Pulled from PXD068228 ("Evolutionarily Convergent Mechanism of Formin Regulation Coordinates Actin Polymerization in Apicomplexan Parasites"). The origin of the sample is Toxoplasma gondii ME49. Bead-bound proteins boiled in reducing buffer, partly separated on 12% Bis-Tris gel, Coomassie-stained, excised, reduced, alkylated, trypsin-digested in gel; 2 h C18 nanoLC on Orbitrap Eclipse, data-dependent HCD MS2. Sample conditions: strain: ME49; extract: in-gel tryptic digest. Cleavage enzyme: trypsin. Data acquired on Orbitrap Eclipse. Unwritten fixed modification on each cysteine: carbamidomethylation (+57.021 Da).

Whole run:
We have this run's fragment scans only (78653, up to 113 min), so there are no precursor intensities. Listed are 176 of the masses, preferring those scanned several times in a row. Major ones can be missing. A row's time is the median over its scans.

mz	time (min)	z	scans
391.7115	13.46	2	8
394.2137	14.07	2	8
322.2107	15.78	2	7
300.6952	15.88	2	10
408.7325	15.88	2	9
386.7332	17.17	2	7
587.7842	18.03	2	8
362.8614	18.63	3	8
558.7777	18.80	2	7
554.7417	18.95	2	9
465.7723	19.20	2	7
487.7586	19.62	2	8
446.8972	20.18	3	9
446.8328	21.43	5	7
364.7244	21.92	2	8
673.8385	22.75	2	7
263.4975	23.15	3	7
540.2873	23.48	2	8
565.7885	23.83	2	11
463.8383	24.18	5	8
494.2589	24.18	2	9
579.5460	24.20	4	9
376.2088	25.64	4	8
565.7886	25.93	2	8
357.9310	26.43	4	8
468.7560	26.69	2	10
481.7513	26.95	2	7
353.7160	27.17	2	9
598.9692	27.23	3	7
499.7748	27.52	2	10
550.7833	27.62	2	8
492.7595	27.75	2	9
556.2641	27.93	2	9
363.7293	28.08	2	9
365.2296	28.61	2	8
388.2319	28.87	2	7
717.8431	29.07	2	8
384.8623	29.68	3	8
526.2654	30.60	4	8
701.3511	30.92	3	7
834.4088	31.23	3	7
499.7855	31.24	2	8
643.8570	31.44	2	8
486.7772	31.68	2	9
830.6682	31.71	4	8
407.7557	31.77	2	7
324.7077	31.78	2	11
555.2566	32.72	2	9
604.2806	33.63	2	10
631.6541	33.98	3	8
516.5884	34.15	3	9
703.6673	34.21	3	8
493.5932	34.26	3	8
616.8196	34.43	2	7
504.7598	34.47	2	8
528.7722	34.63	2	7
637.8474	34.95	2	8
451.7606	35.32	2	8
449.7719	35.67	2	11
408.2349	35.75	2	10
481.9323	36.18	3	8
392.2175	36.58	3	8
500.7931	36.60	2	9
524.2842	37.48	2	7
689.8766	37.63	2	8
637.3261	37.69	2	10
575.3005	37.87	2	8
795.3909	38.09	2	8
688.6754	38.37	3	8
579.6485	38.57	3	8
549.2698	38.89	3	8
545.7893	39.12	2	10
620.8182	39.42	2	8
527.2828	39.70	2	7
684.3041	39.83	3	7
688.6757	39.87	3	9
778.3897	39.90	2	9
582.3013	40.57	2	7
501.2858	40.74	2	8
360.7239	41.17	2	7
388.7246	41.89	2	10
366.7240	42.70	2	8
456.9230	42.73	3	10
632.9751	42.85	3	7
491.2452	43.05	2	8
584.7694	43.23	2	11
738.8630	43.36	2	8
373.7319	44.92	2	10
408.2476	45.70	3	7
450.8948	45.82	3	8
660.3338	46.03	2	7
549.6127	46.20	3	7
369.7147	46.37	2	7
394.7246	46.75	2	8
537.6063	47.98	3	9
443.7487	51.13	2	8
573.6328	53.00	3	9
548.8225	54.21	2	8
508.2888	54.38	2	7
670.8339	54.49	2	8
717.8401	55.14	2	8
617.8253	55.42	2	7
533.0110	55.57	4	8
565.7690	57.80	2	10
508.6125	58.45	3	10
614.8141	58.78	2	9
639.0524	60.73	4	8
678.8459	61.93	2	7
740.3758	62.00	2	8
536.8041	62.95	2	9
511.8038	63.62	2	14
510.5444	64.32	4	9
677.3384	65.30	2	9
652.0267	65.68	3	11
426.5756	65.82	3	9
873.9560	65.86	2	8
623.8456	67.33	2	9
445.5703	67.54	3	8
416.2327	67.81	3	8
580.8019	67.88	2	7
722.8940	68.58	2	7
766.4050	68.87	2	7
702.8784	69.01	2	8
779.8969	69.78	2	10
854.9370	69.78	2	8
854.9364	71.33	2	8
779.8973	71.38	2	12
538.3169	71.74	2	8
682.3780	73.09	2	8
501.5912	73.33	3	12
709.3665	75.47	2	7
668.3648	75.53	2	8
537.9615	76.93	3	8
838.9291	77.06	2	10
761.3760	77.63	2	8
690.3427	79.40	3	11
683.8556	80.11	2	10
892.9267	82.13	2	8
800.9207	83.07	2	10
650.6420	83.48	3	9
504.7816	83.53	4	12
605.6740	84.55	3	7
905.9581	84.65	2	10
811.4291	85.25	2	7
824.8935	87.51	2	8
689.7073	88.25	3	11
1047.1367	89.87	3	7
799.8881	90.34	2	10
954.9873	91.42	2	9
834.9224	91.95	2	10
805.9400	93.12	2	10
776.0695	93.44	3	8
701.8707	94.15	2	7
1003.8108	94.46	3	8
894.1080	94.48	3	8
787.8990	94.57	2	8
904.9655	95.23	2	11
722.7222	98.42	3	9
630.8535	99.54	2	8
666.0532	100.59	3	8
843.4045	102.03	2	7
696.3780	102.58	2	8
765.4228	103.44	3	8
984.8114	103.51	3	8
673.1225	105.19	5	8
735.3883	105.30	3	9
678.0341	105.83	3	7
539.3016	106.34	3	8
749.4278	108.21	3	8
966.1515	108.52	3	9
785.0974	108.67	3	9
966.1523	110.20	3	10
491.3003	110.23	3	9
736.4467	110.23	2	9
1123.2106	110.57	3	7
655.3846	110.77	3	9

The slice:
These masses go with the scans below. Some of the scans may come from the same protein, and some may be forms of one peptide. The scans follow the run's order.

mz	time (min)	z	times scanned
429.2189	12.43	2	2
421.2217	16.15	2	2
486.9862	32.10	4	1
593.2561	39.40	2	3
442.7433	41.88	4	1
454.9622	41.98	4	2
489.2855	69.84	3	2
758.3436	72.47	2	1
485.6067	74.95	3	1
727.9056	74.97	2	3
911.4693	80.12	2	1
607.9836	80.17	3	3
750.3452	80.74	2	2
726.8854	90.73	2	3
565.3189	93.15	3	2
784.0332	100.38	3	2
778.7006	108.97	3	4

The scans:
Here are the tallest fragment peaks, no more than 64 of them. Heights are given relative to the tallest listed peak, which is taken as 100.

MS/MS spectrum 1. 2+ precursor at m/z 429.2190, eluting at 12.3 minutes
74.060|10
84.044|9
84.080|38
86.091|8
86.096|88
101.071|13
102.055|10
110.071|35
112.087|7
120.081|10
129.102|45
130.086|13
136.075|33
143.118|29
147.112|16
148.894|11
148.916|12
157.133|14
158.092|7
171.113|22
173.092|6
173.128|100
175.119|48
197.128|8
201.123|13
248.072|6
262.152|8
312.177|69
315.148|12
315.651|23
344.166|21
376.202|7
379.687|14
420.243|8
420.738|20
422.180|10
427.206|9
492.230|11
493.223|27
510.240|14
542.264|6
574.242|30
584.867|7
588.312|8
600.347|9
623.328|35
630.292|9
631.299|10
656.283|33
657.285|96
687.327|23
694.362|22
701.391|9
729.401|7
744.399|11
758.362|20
Likeliest peptide: VALM[+15.9949]DHR (confidence 0.99)
Marked peaks:
Imm-L/I	86.096
Imm-H	110.071
Imm-R-NH3	112.087
a2	143.118
y1-NH3	158.092
b2	171.113
y1	175.119
y2	312.177
y5(2+)	344.166
y6(2+)	379.687
y3	427.206
y4-CH4SO	510.240
y4	574.242
y5-CH4SO	623.328
y5	687.327
y6-CH4SO	694.362
y6	758.362

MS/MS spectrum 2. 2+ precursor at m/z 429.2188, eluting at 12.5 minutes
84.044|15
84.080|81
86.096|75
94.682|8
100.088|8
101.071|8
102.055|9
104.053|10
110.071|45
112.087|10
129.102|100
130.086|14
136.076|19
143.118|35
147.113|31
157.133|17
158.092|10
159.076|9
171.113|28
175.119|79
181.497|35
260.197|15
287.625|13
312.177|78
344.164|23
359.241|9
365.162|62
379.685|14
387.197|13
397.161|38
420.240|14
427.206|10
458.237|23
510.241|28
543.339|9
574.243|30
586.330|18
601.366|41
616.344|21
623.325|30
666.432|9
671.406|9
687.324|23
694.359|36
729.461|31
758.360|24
Same precursor as scan 1 and at about the same time. Shared peaks include that scan's y1, y2, y3, y4, y5, y5(2+), y6 and y6(2+).
Likeliest peptide: VALM[+15.9949]DHR (confidence 0.99)
Marked peaks:
Imm-L/I	86.096
Imm-M	104.053
Imm-H	110.071
Imm-R-NH3	112.087
a2	143.118
y1-NH3	158.092
b2	171.113
y1	175.119
y4(2+)	287.625
y2	312.177
y5(2+)	344.164
y6(2+)	379.685
y3	427.206
y4-CH4SO	510.241
y4	574.243
y5-CH4SO	623.325
y5	687.324
y6-CH4SO	694.359
y6	758.360

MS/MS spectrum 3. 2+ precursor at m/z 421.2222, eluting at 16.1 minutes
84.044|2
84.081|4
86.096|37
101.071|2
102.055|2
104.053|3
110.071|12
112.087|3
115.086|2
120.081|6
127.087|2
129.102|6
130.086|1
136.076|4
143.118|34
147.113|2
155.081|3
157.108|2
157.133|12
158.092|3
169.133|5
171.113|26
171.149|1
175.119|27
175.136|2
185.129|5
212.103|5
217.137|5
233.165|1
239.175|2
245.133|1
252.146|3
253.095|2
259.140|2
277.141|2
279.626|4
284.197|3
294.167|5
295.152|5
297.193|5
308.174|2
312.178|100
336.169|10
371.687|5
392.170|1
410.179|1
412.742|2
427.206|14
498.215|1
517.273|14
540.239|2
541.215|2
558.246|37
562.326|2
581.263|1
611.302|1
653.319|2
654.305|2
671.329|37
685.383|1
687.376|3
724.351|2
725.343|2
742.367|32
Relative to scan 2, the neutral mass is about 15.99 Da lighter. Recurring here: that scan's b2, y1, y2 and y3. Shifted by that mass, divided by the ion's charge: scan 2's y4 to 558.246, y4(2+) to 279.626, y5 to 671.329, y5(2+) to 336.169, y6 to 742.367.
Likeliest peptide: VALMDHR (confidence 0.99)
Marked peaks:
Imm-L/I	86.096
Imm-M	104.053
Imm-H	110.071
Imm-R-NH3	112.087
a2	143.118
y1-H2O	157.108
int AL-CO	157.133
y1-NH3	158.092
b2	171.113
y1	175.119
int AL	185.129
int LM-CO	217.137
int LM	245.133
int DH	253.095
y4(2+)	279.626
b3	284.197
y2-H2O	294.167
y2-NH3	295.152
y2	312.178
y5(2+)	336.169
y6(2+)	371.687
y3-NH3	410.179
y3	427.206
y4-H2O	540.239
y4-NH3	541.215
y4	558.246
y5-H2O	653.319
y5-NH3	654.305
y5	671.329
y6-H2O	724.351
y6-NH3	725.343
y6	742.367

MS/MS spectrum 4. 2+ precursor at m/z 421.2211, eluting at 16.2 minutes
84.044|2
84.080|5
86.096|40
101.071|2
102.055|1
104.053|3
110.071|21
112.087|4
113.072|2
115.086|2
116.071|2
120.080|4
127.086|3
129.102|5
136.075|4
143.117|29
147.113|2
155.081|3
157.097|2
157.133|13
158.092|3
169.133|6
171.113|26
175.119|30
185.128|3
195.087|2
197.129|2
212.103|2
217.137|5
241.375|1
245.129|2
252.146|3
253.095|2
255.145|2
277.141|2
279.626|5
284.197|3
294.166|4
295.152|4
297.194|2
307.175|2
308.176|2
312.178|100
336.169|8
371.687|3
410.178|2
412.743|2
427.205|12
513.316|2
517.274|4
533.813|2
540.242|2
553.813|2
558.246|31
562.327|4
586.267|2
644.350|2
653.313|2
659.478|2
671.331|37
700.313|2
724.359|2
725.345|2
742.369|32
Same precursor as scan 3 and at about the same time. Recurring here: scan 3's y2, y3, y4, y4(2+), y5, y5(2+), y6 and y6(2+).
Likeliest peptide: VALMDHR (confidence 0.99)
Marked peaks:
Imm-L/I	86.096
Imm-M	104.053
Imm-H	110.071
Imm-R-NH3	112.087
a2	143.117
int AL-CO	157.133
y1-NH3	158.092
b2	171.113
y1	175.119
int AL	185.128
int DH	253.095
y4(2+)	279.626
b3	284.197
y2-H2O	294.166
y2-NH3	295.152
y2	312.178
y5(2+)	336.169
y6(2+)	371.687
y3-NH3	410.178
y3	427.205
y4	558.246
y5-H2O	653.313
y5	671.331
y6-H2O	724.359
y6-NH3	725.345
y6	742.369

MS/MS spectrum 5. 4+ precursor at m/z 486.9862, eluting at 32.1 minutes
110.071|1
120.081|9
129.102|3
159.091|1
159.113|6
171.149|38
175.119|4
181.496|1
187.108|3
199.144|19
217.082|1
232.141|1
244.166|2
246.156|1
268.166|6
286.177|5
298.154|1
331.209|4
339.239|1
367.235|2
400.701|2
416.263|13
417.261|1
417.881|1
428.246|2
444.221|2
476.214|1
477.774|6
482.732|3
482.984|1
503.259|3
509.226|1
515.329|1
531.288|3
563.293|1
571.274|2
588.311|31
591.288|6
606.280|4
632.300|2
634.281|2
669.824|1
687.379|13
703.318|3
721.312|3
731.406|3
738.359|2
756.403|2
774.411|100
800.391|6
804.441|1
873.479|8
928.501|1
Likeliest peptide: KSEDFSHWKPAEGDGVR (confidence 0.90)
Marked peaks:
Imm-H	110.071
Imm-F	120.081
Imm-W	159.091
y1	175.119
y3	331.209
y8(2+)	400.701
y11(3+)	417.881
precursor-NH3(4+)	482.732
precursor-NH3(4+) isotope	482.984
y5	503.259
b8(2+)	509.226
y16(3+)	606.280
y6	632.300
y8	800.391
Probably mixed in: VVSVGDGIAR (2+), giving b2 199.144, y2 246.156, b3 286.177, y4 416.263, y5 531.288, y6 588.311, y7 687.379, y8 774.411, y9 873.479

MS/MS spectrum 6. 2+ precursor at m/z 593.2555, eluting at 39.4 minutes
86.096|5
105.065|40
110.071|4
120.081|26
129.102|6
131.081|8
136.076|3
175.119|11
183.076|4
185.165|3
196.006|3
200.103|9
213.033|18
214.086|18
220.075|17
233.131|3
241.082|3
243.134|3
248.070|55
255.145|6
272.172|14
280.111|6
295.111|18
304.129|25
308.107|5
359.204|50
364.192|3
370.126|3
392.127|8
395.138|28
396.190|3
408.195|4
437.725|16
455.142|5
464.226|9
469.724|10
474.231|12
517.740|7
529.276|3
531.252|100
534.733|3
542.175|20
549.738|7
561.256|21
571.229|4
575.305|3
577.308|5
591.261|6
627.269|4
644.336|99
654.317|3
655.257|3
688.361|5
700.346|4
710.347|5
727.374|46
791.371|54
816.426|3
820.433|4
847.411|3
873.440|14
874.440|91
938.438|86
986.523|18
Likeliest peptide: SCFM[+15.9949]LGDSPR (confidence 0.99)
Marked peaks:
Imm-L/I	86.096
Imm-F	120.081
y1	175.119
a2	220.075
b2	248.070
y2-NH3	255.145
y2	272.172
int CF-CO	280.111
int FM[+15.9949]	295.111
int CF	308.107
y3	359.204
y7-CH4SO(2+)	364.192
b3	395.138
y7(2+)	396.190
int FM[+15.9949]L	408.195
y8-CH4SO(2+)	437.725
int CFM[+15.9949]	455.142
y8(2+)	469.724
y4	474.231
y9-CH4SO(2+)	517.740
y5	531.252
b4	542.175
y9(2+)	549.738
precursor-CH4SO(2+)	561.256
b5-CH4SO	591.261
y6	644.336
b5	655.257
y7-CH4SO	727.374
y7	791.371
y8-CH4SO	874.440
y8	938.438

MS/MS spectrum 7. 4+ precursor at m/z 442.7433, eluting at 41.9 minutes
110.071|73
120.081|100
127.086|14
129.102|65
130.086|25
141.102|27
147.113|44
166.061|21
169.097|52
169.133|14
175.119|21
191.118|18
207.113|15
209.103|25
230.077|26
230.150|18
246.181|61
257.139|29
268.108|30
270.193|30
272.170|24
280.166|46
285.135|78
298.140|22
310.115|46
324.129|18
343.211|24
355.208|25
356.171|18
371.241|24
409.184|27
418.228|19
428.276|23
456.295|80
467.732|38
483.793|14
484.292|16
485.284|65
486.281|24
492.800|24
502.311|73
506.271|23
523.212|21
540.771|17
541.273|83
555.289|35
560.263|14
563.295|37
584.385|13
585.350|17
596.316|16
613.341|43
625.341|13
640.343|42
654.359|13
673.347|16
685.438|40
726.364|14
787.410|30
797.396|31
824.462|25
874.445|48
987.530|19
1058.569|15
Likeliest peptide: RLTNQPALSFVGEHAK (confidence 0.99)
Marked peaks:
Imm-H	110.071
Imm-F	120.081
b2-NH3(2+)	127.086
y1-H2O	129.102
y1-NH3	130.086
y1	147.113
b2	270.193
int GEH	324.129
y3	355.208
b3	371.241
b4	485.284
y5	541.273
a5	585.350
b5-NH3	596.316
b5	613.341
y6	640.343
y7	787.410
y8	874.445
y9	987.530
y10	1058.569

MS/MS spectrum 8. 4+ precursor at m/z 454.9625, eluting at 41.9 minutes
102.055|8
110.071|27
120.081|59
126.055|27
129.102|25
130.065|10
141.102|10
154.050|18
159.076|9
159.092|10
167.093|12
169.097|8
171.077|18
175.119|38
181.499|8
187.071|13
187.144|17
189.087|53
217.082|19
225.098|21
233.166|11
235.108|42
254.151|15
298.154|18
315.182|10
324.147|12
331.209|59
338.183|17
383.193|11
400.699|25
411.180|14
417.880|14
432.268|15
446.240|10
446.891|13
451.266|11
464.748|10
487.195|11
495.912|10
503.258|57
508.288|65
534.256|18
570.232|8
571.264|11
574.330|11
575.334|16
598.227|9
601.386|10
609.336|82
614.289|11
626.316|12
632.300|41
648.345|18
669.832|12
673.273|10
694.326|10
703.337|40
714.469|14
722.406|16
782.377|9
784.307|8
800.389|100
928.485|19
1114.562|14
Against scan 5, this peptide measures about 128.09 Da lighter. Recurring here: scan 5's y1, y3, y5, y6, y8, y8(2+) and y11(3+).
Likeliest peptide: SEDFSHWKPAEGDGVR (confidence 0.99)
Marked peaks:
Imm-E	102.055
Imm-H	110.071
Imm-F	120.081
int PA-CO	141.102
int EG-CO	159.076
Imm-W	159.092
int PA	169.097
y1	175.119
int EG	187.071
a2	189.087
b2	217.082
int SH	225.098
int FS	235.108
int WK	315.182
int HW	324.147
y3	331.209
y8(2+)	400.699
int SHW	411.180
y11(3+)	417.880
y4	446.240
y12(3+)	446.891
y9(2+)	464.748
int DFSH	487.195
y13(3+)	495.912
y5	503.258
y14(3+)	534.256
y6-H2O	614.289
y11(2+)	626.316
y6	632.300
y12(2+)	669.832
y7	703.337
y8-H2O	782.377
y8	800.389
y9	928.485
y10	1114.562

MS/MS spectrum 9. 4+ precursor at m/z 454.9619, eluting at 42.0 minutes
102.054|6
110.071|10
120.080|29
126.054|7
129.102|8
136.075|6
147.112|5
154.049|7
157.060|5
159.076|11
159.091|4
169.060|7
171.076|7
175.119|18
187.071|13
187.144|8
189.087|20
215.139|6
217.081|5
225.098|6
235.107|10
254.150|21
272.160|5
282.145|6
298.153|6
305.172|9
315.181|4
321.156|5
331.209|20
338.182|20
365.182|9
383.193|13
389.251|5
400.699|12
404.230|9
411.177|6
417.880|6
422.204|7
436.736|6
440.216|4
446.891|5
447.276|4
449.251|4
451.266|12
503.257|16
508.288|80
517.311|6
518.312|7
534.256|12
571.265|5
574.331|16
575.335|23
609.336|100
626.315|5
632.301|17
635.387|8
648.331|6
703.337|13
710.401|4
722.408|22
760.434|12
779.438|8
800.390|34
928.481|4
Same precursor as scan 8 and at about the same time. Shared peaks include that scan's y7, y8, y8(2+), y9, y11(2+), y11(3+), y12(3+) and y14(3+).
Likeliest peptide: SEDFSHWKPAEGDGVR (confidence 0.99)
Marked peaks:
Imm-E	102.054
Imm-H	110.071
Imm-F	120.080
Imm-W	159.091
y1	175.119
a2	189.087
b2	217.081
y3	331.209
y8(2+)	400.699
int SHW	411.177
y11(3+)	417.880
y12(3+)	446.891
y5	503.257
y14(3+)	534.256
y11(2+)	626.315
y6	632.301
y7	703.337
y8	800.390
y9	928.481

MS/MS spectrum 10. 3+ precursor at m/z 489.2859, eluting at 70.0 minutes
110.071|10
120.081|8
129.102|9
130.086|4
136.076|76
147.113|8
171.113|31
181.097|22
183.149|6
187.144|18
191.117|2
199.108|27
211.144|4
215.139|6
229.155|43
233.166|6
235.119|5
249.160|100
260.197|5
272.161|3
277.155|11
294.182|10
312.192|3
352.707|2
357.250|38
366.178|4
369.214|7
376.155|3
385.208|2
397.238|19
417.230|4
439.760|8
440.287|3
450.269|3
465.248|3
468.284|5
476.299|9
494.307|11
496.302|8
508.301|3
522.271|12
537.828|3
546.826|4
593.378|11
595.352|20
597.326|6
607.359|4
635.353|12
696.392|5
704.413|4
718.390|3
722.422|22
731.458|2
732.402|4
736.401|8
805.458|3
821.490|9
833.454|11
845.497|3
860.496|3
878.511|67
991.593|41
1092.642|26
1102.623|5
Likeliest peptide: YIPTLGVEVHPLK (confidence 0.99)
Marked peaks:
Imm-H	110.071
y1-H2O	129.102
y1-NH3	130.086
Imm-Y	136.076
y1	147.113
int LG	171.113
int PT-H2O	181.097
int IP-CO	183.149
int TL-CO	187.144
int PT	199.108
int IP	211.144
int TL	215.139
int HP	235.119
a2	249.160
y2	260.197
int TLG	272.161
b2	277.155
int IPT-H2O	294.182
int IPT	312.192
y6-H2O(2+)	352.707
y3	357.250
int EVH	366.178
int PTLG	369.214
int GVEV	385.208
y11(3+)	397.238
y8(2+)	439.760
int VEVH	465.248
int PTLGV	468.284
y4-H2O	476.299
y4	494.307
y9(2+)	496.302
y10(2+)	546.826
y5	593.378
y11(2+)	595.352
int PTLGVE	597.326
y6-H2O	704.413
y6	722.422
y7	821.490
y8-H2O	860.496
y8	878.511
y9	991.593
y10	1092.642

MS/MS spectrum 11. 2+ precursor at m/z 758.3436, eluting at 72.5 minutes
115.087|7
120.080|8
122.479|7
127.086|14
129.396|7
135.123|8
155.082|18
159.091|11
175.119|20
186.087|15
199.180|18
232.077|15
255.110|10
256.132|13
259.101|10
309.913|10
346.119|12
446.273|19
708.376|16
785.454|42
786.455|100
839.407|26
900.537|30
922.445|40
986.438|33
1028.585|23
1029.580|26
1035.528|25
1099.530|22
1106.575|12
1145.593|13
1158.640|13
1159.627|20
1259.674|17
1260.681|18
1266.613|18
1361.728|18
Likeliest peptide: GQCAIM[+15.9949]MFDVTAR (confidence 0.98)
Marked peaks:
Imm-F	120.080
y1	175.119
b2	186.087
b3	346.119
y4	446.273
y6	708.376
y7	839.407
y8-CH4SO	922.445
y8	986.438
y9-CH4SO	1035.528
y9	1099.530

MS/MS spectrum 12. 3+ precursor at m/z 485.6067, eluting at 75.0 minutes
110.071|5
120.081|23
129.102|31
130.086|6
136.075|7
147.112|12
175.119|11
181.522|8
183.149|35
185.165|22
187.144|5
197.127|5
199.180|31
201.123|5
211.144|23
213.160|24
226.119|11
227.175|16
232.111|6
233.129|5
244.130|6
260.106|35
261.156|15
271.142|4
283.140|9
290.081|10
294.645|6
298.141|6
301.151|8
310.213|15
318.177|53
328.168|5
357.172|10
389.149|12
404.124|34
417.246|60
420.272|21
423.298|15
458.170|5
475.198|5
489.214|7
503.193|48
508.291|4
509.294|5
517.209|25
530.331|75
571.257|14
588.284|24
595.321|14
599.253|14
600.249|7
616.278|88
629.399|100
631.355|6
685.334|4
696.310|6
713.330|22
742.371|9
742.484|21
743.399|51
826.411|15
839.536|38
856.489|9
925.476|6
Likeliest peptide: VCENIPIVLVGNK (confidence 0.99)
Marked peaks:
y1-H2O	129.102
y1-NH3	130.086
y1	147.112
int IP-CO	183.149
int IV-CO	185.165
int IP	211.144
int IV	213.160
a2	232.111
y2-NH3	244.130
b2	260.106
y2	261.156
int VGN	271.142
int CE	290.081
y3-NH3	301.151
int PIV	310.213
y3	318.177
b3	389.149
int CEN	404.124
y4	417.246
y8(2+)	420.272
int IPIV	423.298
a4	475.198
b4	503.193
int CENI	517.209
y5	530.331
a5	588.284
b5-NH3	599.253
b5	616.278
y6	629.399
a6	685.334
b6-NH3	696.310
b6	713.330
y7	742.484
b7	826.411
y8	839.536
b8	925.476

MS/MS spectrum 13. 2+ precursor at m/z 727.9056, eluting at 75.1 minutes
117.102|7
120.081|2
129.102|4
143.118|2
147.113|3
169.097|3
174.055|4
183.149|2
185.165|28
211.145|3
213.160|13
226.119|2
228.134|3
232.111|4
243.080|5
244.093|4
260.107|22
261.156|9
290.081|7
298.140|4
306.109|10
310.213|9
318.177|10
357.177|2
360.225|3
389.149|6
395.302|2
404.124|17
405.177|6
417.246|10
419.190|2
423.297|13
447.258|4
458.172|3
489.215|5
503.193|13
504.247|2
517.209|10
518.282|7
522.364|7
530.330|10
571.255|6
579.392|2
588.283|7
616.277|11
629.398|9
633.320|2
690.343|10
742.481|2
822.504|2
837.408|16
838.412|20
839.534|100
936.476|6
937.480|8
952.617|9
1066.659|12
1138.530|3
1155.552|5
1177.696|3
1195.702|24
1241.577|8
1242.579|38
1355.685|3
Same neutral mass as scan 12, at another charge and at about the same time. Shared peaks include that scan's y1, y2, y3, y4, y5, y6, y7 and y8.
Likeliest peptide: VCENIPIVLVGNK (confidence 0.99)
Marked peaks:
y1-H2O	129.102
y1	147.113
int IP-CO	183.149
int IV-CO	185.165
int IP	211.145
int IV	213.160
int NI	228.134
a2	232.111
int EN	244.093
b2	260.107
y2	261.156
int CE	290.081
int PIV	310.213
y3	318.177
int ENI	357.177
b3	389.149
int CEN	404.124
y4	417.246
int IPIV	423.297
b4	503.193
int CENI	517.209
int PIVLV	522.364
y5	530.330
a5	588.283
b5	616.277
y6	629.398
y7	742.481
y8-NH3	822.504
y8	839.534
y9	952.617
y10	1066.659
y11-H2O	1177.696
y11	1195.702

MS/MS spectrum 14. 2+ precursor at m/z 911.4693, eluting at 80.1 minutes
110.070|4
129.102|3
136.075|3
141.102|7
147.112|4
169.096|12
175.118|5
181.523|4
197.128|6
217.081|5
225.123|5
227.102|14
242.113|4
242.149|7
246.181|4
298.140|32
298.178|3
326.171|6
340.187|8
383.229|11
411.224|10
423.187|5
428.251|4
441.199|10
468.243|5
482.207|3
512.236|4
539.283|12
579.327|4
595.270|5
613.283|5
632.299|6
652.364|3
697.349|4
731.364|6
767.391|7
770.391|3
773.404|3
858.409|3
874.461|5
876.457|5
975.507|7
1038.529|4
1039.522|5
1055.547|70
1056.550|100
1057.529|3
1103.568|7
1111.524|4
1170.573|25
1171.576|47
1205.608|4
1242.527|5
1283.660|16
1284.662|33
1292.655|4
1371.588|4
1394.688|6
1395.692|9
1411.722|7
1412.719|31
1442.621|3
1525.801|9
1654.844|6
Likeliest peptide: APEIQIDPNLVQEAER (confidence 0.99)
Marked peaks:
a2	141.102
b2	169.096
y1	175.118
b3	298.140
int IDP	326.171
int PEI	340.187
a4	383.229
b4	411.224
int PEIQ	468.243
b5	539.283
y5	632.299
b6	652.364
y12-H2O(2+)	697.349
y6	731.364
b7	767.391
y9-NH3	1038.529
y9	1055.547
y10	1170.573
y11	1283.660
y12-NH3	1394.688
y12-NH3 isotope	1395.692
y12	1411.722

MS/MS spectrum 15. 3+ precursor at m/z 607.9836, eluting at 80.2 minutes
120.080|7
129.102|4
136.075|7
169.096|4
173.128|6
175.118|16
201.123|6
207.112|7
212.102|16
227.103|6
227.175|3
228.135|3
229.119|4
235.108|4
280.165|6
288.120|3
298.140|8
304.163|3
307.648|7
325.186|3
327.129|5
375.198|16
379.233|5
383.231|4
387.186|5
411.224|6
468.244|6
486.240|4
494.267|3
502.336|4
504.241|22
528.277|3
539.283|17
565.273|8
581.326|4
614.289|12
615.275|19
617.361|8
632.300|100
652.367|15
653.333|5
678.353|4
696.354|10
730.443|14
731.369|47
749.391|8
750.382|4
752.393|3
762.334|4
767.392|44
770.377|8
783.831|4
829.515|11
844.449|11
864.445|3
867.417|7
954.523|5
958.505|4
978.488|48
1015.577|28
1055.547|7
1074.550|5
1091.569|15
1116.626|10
The same neutral mass as scan 14, at another charge and at about the same time. The peaks in common include scan 14's b4, b5, b6, b7, y1, y5, y6 and y9.
Likeliest peptide: APEIQIDPNLVQEAER (confidence 0.99)
Marked peaks:
b2	169.096
y1	175.118
int ID-CO	201.123
int PN	212.102
int PE	227.103
int NL	228.135
int ID	229.119
b3	298.140
y2	304.163
y5-H2O(2+)	307.648
int PNL	325.186
int DPN	327.129
y3	375.198
a4	383.231
b4	411.224
int PEIQ	468.244
y4	504.241
y9(2+)	528.277
b5	539.283
int PEIQI	581.326
y5-H2O	614.289
y5-NH3	615.275
y5	632.300
b6	652.367
int PEIQID	696.354
y6	731.369
b7	767.392
y7	844.449
b8	864.445
b9	978.488
y9	1055.547
b10-NH3	1074.550
b10	1091.569

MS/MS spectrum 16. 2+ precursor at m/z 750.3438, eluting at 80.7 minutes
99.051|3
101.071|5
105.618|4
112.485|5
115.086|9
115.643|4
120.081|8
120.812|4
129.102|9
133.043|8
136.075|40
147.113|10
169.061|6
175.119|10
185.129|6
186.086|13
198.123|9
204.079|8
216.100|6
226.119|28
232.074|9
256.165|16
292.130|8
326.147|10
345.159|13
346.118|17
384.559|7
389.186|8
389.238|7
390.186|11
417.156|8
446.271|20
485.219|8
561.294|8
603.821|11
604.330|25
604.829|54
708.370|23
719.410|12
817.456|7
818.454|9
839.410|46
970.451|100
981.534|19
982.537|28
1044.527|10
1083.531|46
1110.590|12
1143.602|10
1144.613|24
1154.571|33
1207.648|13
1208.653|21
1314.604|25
Against scan 11, the neutral mass is about 16.00 Da lighter. Shared peaks include that scan's b2, b3, y1, y4, y6 and y7. Moved by the same mass: that scan's y8 to 970.451, y9 to 1083.531.
Likeliest peptide: GQCAIMMFDVTAR (confidence 0.99)
Marked peaks:
Imm-Q	101.071
Imm-F	120.081
Imm-C(cam)	133.043
b2-NH3	169.061
y1	175.119
int AI	185.129
b2	186.086
int CA-CO	204.079
int CA	232.074
int CAI	345.159
b3	346.118
b4	417.156
y4	446.271
y5	561.294
y6	708.370
y7	839.410
y8	970.451
y9	1083.531
y10	1154.571
y11	1314.604

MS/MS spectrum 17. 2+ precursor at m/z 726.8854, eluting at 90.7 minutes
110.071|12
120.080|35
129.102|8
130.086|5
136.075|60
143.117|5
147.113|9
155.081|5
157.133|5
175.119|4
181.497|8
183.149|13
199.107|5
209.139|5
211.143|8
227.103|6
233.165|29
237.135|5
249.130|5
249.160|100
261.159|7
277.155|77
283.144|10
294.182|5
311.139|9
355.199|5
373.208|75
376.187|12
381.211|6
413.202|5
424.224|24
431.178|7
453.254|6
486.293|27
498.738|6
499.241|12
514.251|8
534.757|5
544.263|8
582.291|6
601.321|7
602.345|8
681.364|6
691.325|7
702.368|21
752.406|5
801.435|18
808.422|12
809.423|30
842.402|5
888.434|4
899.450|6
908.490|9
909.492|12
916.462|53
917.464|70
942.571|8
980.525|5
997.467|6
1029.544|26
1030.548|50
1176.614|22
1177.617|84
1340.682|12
Likeliest peptide: LYFIDVTDLPEK (confidence 0.99)
Marked peaks:
Imm-F	120.080
y1-H2O	129.102
y1-NH3	130.086
Imm-Y	136.075
y1	147.113
int LP-CO	183.149
int PE-CO	199.107
int LP	211.143
int PE	227.103
int FI-CO	233.165
a2	249.160
int FI	261.159
b2	277.155
int YF-CO	283.144
int YF	311.139
y3-H2O	355.199
y3	373.208
int FID	376.187
b3	424.224
int DVTD	431.178
y4	486.293
y5	601.321
y6	702.368
y7	801.435
y8	916.462
y9	1029.544
y10	1176.614
b10	1177.617

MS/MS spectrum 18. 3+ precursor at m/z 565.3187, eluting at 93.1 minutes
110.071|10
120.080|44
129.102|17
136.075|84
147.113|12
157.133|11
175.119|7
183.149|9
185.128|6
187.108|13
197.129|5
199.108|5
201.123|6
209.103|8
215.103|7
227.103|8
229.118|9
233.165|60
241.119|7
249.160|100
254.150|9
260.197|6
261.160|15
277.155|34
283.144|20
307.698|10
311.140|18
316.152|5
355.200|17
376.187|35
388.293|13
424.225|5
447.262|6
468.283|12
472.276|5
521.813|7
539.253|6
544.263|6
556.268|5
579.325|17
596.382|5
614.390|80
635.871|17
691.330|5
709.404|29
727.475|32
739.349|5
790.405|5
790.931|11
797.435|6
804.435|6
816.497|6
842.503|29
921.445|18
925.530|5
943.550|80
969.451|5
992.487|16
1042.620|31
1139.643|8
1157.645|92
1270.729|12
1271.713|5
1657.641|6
Against scan 17, this peptide measures about 241.18 Da heavier. The peaks in common include that scan's b2, b3 and y1. Moved by the same mass: scan 17's y3 to 614.390 (y5 here), y4 to 727.475 (y6 here), y5 to 842.503 (y7 here), y6 to 943.550 (y8 here), y7 to 1042.620 (y9 here).
Likeliest peptide: LYFIDVTDLPEKLK (confidence 0.99)
Marked peaks:
Imm-F	120.080
y1-H2O	129.102
Imm-Y	136.075
y1	147.113
int DV-CO	187.108
int PE-CO	199.108
int VT	201.123
int DV	215.103
int PE	227.103
int ID	229.118
int FI-CO	233.165
a2	249.160
y2	260.197
int FI	261.160
b2	277.155
int YF-CO	283.144
y5(2+)	307.698
int YF	311.140
int DVT	316.152
int PEK	355.200
int FID	376.187
y3	388.293
b3	424.225
int LPEK	468.283
y8(2+)	472.276
y9(2+)	521.813
int YFID	539.253
y10(2+)	579.325
y5-H2O	596.382
y5	614.390
y11(2+)	635.871
y12(2+)	709.404
y6	727.475
y13(2+)	790.931
y7	842.503
y8-H2O	925.530
y8	943.550
y9	1042.620
y10-H2O	1139.643
y10	1157.645
y11	1270.729

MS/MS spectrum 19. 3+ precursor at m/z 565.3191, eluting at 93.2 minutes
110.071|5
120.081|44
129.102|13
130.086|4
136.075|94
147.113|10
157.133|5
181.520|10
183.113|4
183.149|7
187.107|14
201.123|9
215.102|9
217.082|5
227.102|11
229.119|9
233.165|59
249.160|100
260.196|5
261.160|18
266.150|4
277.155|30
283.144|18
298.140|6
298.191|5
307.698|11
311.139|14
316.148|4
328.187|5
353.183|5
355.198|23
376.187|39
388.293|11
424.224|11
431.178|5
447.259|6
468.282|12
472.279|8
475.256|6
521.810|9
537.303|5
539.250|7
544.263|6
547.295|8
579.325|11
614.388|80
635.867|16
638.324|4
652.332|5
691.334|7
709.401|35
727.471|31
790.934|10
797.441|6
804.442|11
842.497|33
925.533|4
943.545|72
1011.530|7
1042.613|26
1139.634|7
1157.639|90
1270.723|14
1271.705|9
The same precursor as scan 18 and at about the same time. Shared peaks include scan 18's y9, y9(2+), y10, y10(2+), y11, y11(2+), y12(2+) and y13(2+).
Likeliest peptide: LYFIDVTDLPEKLK (confidence 0.99)
Marked peaks:
Imm-F	120.081
y1-H2O	129.102
y1-NH3	130.086
Imm-Y	136.075
y1	147.113
int VT-H2O	183.113
int DV-CO	187.107
int VT	201.123
int DV	215.102
int TD	217.082
int PE	227.102
int ID	229.119
int FI-CO	233.165
a2	249.160
y2	260.196
int FI	261.160
b2	277.155
int YF-CO	283.144
int DVT-H2O	298.140
y5(2+)	307.698
int YF	311.139
int DVT	316.148
int IDV	328.187
int PEK	355.198
int FID	376.187
y3	388.293
b3	424.224
int DVTD	431.178
int LPEK	468.282
y8(2+)	472.279
int FIDV	475.256
y9(2+)	521.810
b4	537.303
int YFID	539.250
y10(2+)	579.325
y5	614.388
y11(2+)	635.867
b5	652.332
y12(2+)	709.401
y6	727.471
y13(2+)	790.934
y7	842.497
y8-H2O	925.533
y8	943.545
y9	1042.613
y10-H2O	1139.634
y10	1157.639
y11	1270.723

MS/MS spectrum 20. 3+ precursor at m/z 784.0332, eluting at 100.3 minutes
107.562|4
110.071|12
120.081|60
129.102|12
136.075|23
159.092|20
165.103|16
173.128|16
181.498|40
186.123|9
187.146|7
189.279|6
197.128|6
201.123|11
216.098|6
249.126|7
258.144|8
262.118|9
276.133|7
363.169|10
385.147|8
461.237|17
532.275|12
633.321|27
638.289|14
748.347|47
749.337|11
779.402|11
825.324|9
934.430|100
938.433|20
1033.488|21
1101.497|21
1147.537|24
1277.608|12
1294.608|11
Likeliest peptide: FQTNFGM[+15.9949]ITFNVWDTAGQEK (confidence 0.99)
Marked peaks:
Imm-F	120.081
y1-H2O	129.102
Imm-W	159.092
int TN	216.098
int TF	249.126
y2-H2O	258.144
int NF	262.118
b2	276.133
int TNF	363.169
y4	461.237
y5	532.275
y6	633.321
b5	638.289
y7	748.347
b7-NH3	825.324
y8	934.430
y9	1033.488
y10	1147.537
y11	1294.608

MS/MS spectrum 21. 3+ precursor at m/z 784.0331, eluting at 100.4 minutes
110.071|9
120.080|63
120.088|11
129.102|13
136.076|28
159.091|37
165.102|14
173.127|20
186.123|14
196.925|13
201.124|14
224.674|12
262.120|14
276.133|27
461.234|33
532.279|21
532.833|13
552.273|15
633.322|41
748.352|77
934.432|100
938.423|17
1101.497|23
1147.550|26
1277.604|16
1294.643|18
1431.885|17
The same precursor as scan 20 and at about the same time. Shared peaks include scan 20's b2, y4, y5, y6, y7, y8 and y10.
Likeliest peptide: FQTNFGM[+15.9949]ITFNVWDTAGQEK (confidence 0.90)
Marked peaks:
Imm-F	120.080
y1-H2O	129.102
Imm-W	159.091
int NF	262.120
b2	276.133
y4	461.234
y5	532.279
y6	633.322
y7	748.352
y8	934.432
b8-NH3	938.423
y10	1147.550
y11-NH3	1277.604

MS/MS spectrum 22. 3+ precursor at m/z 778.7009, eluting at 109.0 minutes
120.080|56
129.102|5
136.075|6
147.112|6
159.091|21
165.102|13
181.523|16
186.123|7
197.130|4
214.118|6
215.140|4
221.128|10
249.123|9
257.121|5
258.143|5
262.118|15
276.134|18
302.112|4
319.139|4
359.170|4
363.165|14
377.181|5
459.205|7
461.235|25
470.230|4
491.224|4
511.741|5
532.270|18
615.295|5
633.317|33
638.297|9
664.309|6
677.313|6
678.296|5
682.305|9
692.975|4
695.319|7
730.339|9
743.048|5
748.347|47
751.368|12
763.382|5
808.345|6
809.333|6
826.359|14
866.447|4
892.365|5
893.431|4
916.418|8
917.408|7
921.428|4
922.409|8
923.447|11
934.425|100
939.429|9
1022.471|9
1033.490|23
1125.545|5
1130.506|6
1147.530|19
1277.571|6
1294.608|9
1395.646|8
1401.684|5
Against scan 21, this peptide measures about 16.00 Da lighter. Recurring here: scan 21's b2, y4, y5, y6, y7, y8 and y10.
Likeliest peptide: FQTNFGMITFNVWDTAGQEK (confidence 0.99)
Marked peaks:
Imm-F	120.080
y1-H2O	129.102
y1	147.112
Imm-W	159.091
int NV-CO	186.123
int IT-H2O	197.130
int NV	214.118
int IT	215.140
int TF-CO	221.128
int TF	249.123
y2-H2O	258.143
int NF	262.118
b2	276.134
int WD	302.112
int NFG	319.139
b3-H2O	359.170
int TNF	363.165
b3	377.181
y8-NH3(2+)	459.205
y4	461.235
b4	491.224
y5	532.270
y6	633.317
b5	638.297
b6-H2O	677.313
b6-NH3	678.296
b6	695.319
y7-H2O	730.339
y7	748.347
b7-H2O	808.345
b7-NH3	809.333
b7	826.359
y8-H2O	916.418
y8-NH3	917.408
b8-H2O	921.428
b8-NH3	922.409
y8	934.425
b8	939.429
b9-H2O	1022.471
y9	1033.490
y10-NH3	1130.506
y10	1147.530
y11-NH3	1277.571
y11	1294.608
y12	1395.646

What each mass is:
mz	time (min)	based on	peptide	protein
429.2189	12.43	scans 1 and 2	VALM[+15.9949]DHR	RING-type E3 ubiquitin transferase (S8GLX9)
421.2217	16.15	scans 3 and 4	VALMDHR	RING-type E3 ubiquitin transferase (S8GLX9)
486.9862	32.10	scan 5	KSEDFSHWKPAEGDGVR	RING-type E3 ubiquitin transferase (S8GLX9)
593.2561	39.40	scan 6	SCFM[+15.9949]LGDSPR	RING-type E3 ubiquitin transferase (S8GLX9)
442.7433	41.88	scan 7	RLTNQPALSFVGEHAK	GTP-binding nuclear protein (A0A125YV46)
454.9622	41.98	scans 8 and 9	SEDFSHWKPAEGDGVR	RING-type E3 ubiquitin transferase (S8GLX9)
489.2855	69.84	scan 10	YIPTLGVEVHPLK	GTP-binding nuclear protein (A0A125YV46)
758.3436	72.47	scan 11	GQCAIM[+15.9949]MFDVTAR	GTP-binding nuclear protein (A0A125YV46)
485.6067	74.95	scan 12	VCENIPIVLVGNK	GTP-binding nuclear protein (A0A125YV46)
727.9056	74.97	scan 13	VCENIPIVLVGNK	GTP-binding nuclear protein (A0A125YV46)
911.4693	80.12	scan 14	APEIQIDPNLVQEAER	GTP-binding nuclear protein (A0A125YV46)
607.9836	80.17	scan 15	APEIQIDPNLVQEAER	GTP-binding nuclear protein (A0A125YV46)
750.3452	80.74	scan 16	GQCAIMMFDVTAR	GTP-binding nuclear protein (A0A125YV46)
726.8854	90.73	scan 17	LYFIDVTDLPEK	RING-type E3 ubiquitin transferase (S8GLX9)
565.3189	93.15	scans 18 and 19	LYFIDVTDLPEKLK	RING-type E3 ubiquitin transferase (S8GLX9)
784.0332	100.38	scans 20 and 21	FQTNFGM[+15.9949]ITFNVWDTAGQEK	GTP-binding nuclear protein (A0A125YV46)
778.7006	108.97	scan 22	FQTNFGMITFNVWDTAGQEK	GTP-binding nuclear protein (A0A125YV46)

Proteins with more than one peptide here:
- Scans 1, 2, 3, 4, 5, 6, 8, 9, 17, 18 and 19: 6 peptides of RING-type E3 ubiquitin transferase (TGME49_261450, S8GLX9). These scans cover residues 656-672 and 680-710 of its 1111 residues.
- Scans 7, 10, 11, 12, 13, 14, 15, 16, 20, 21 and 22: 6 peptides of GTP-binding nuclear protein (TGME49_248340, A0A125YV46). These scans cover residues 53-85, 97-109, 125-137 and 181-212 of its 229 residues.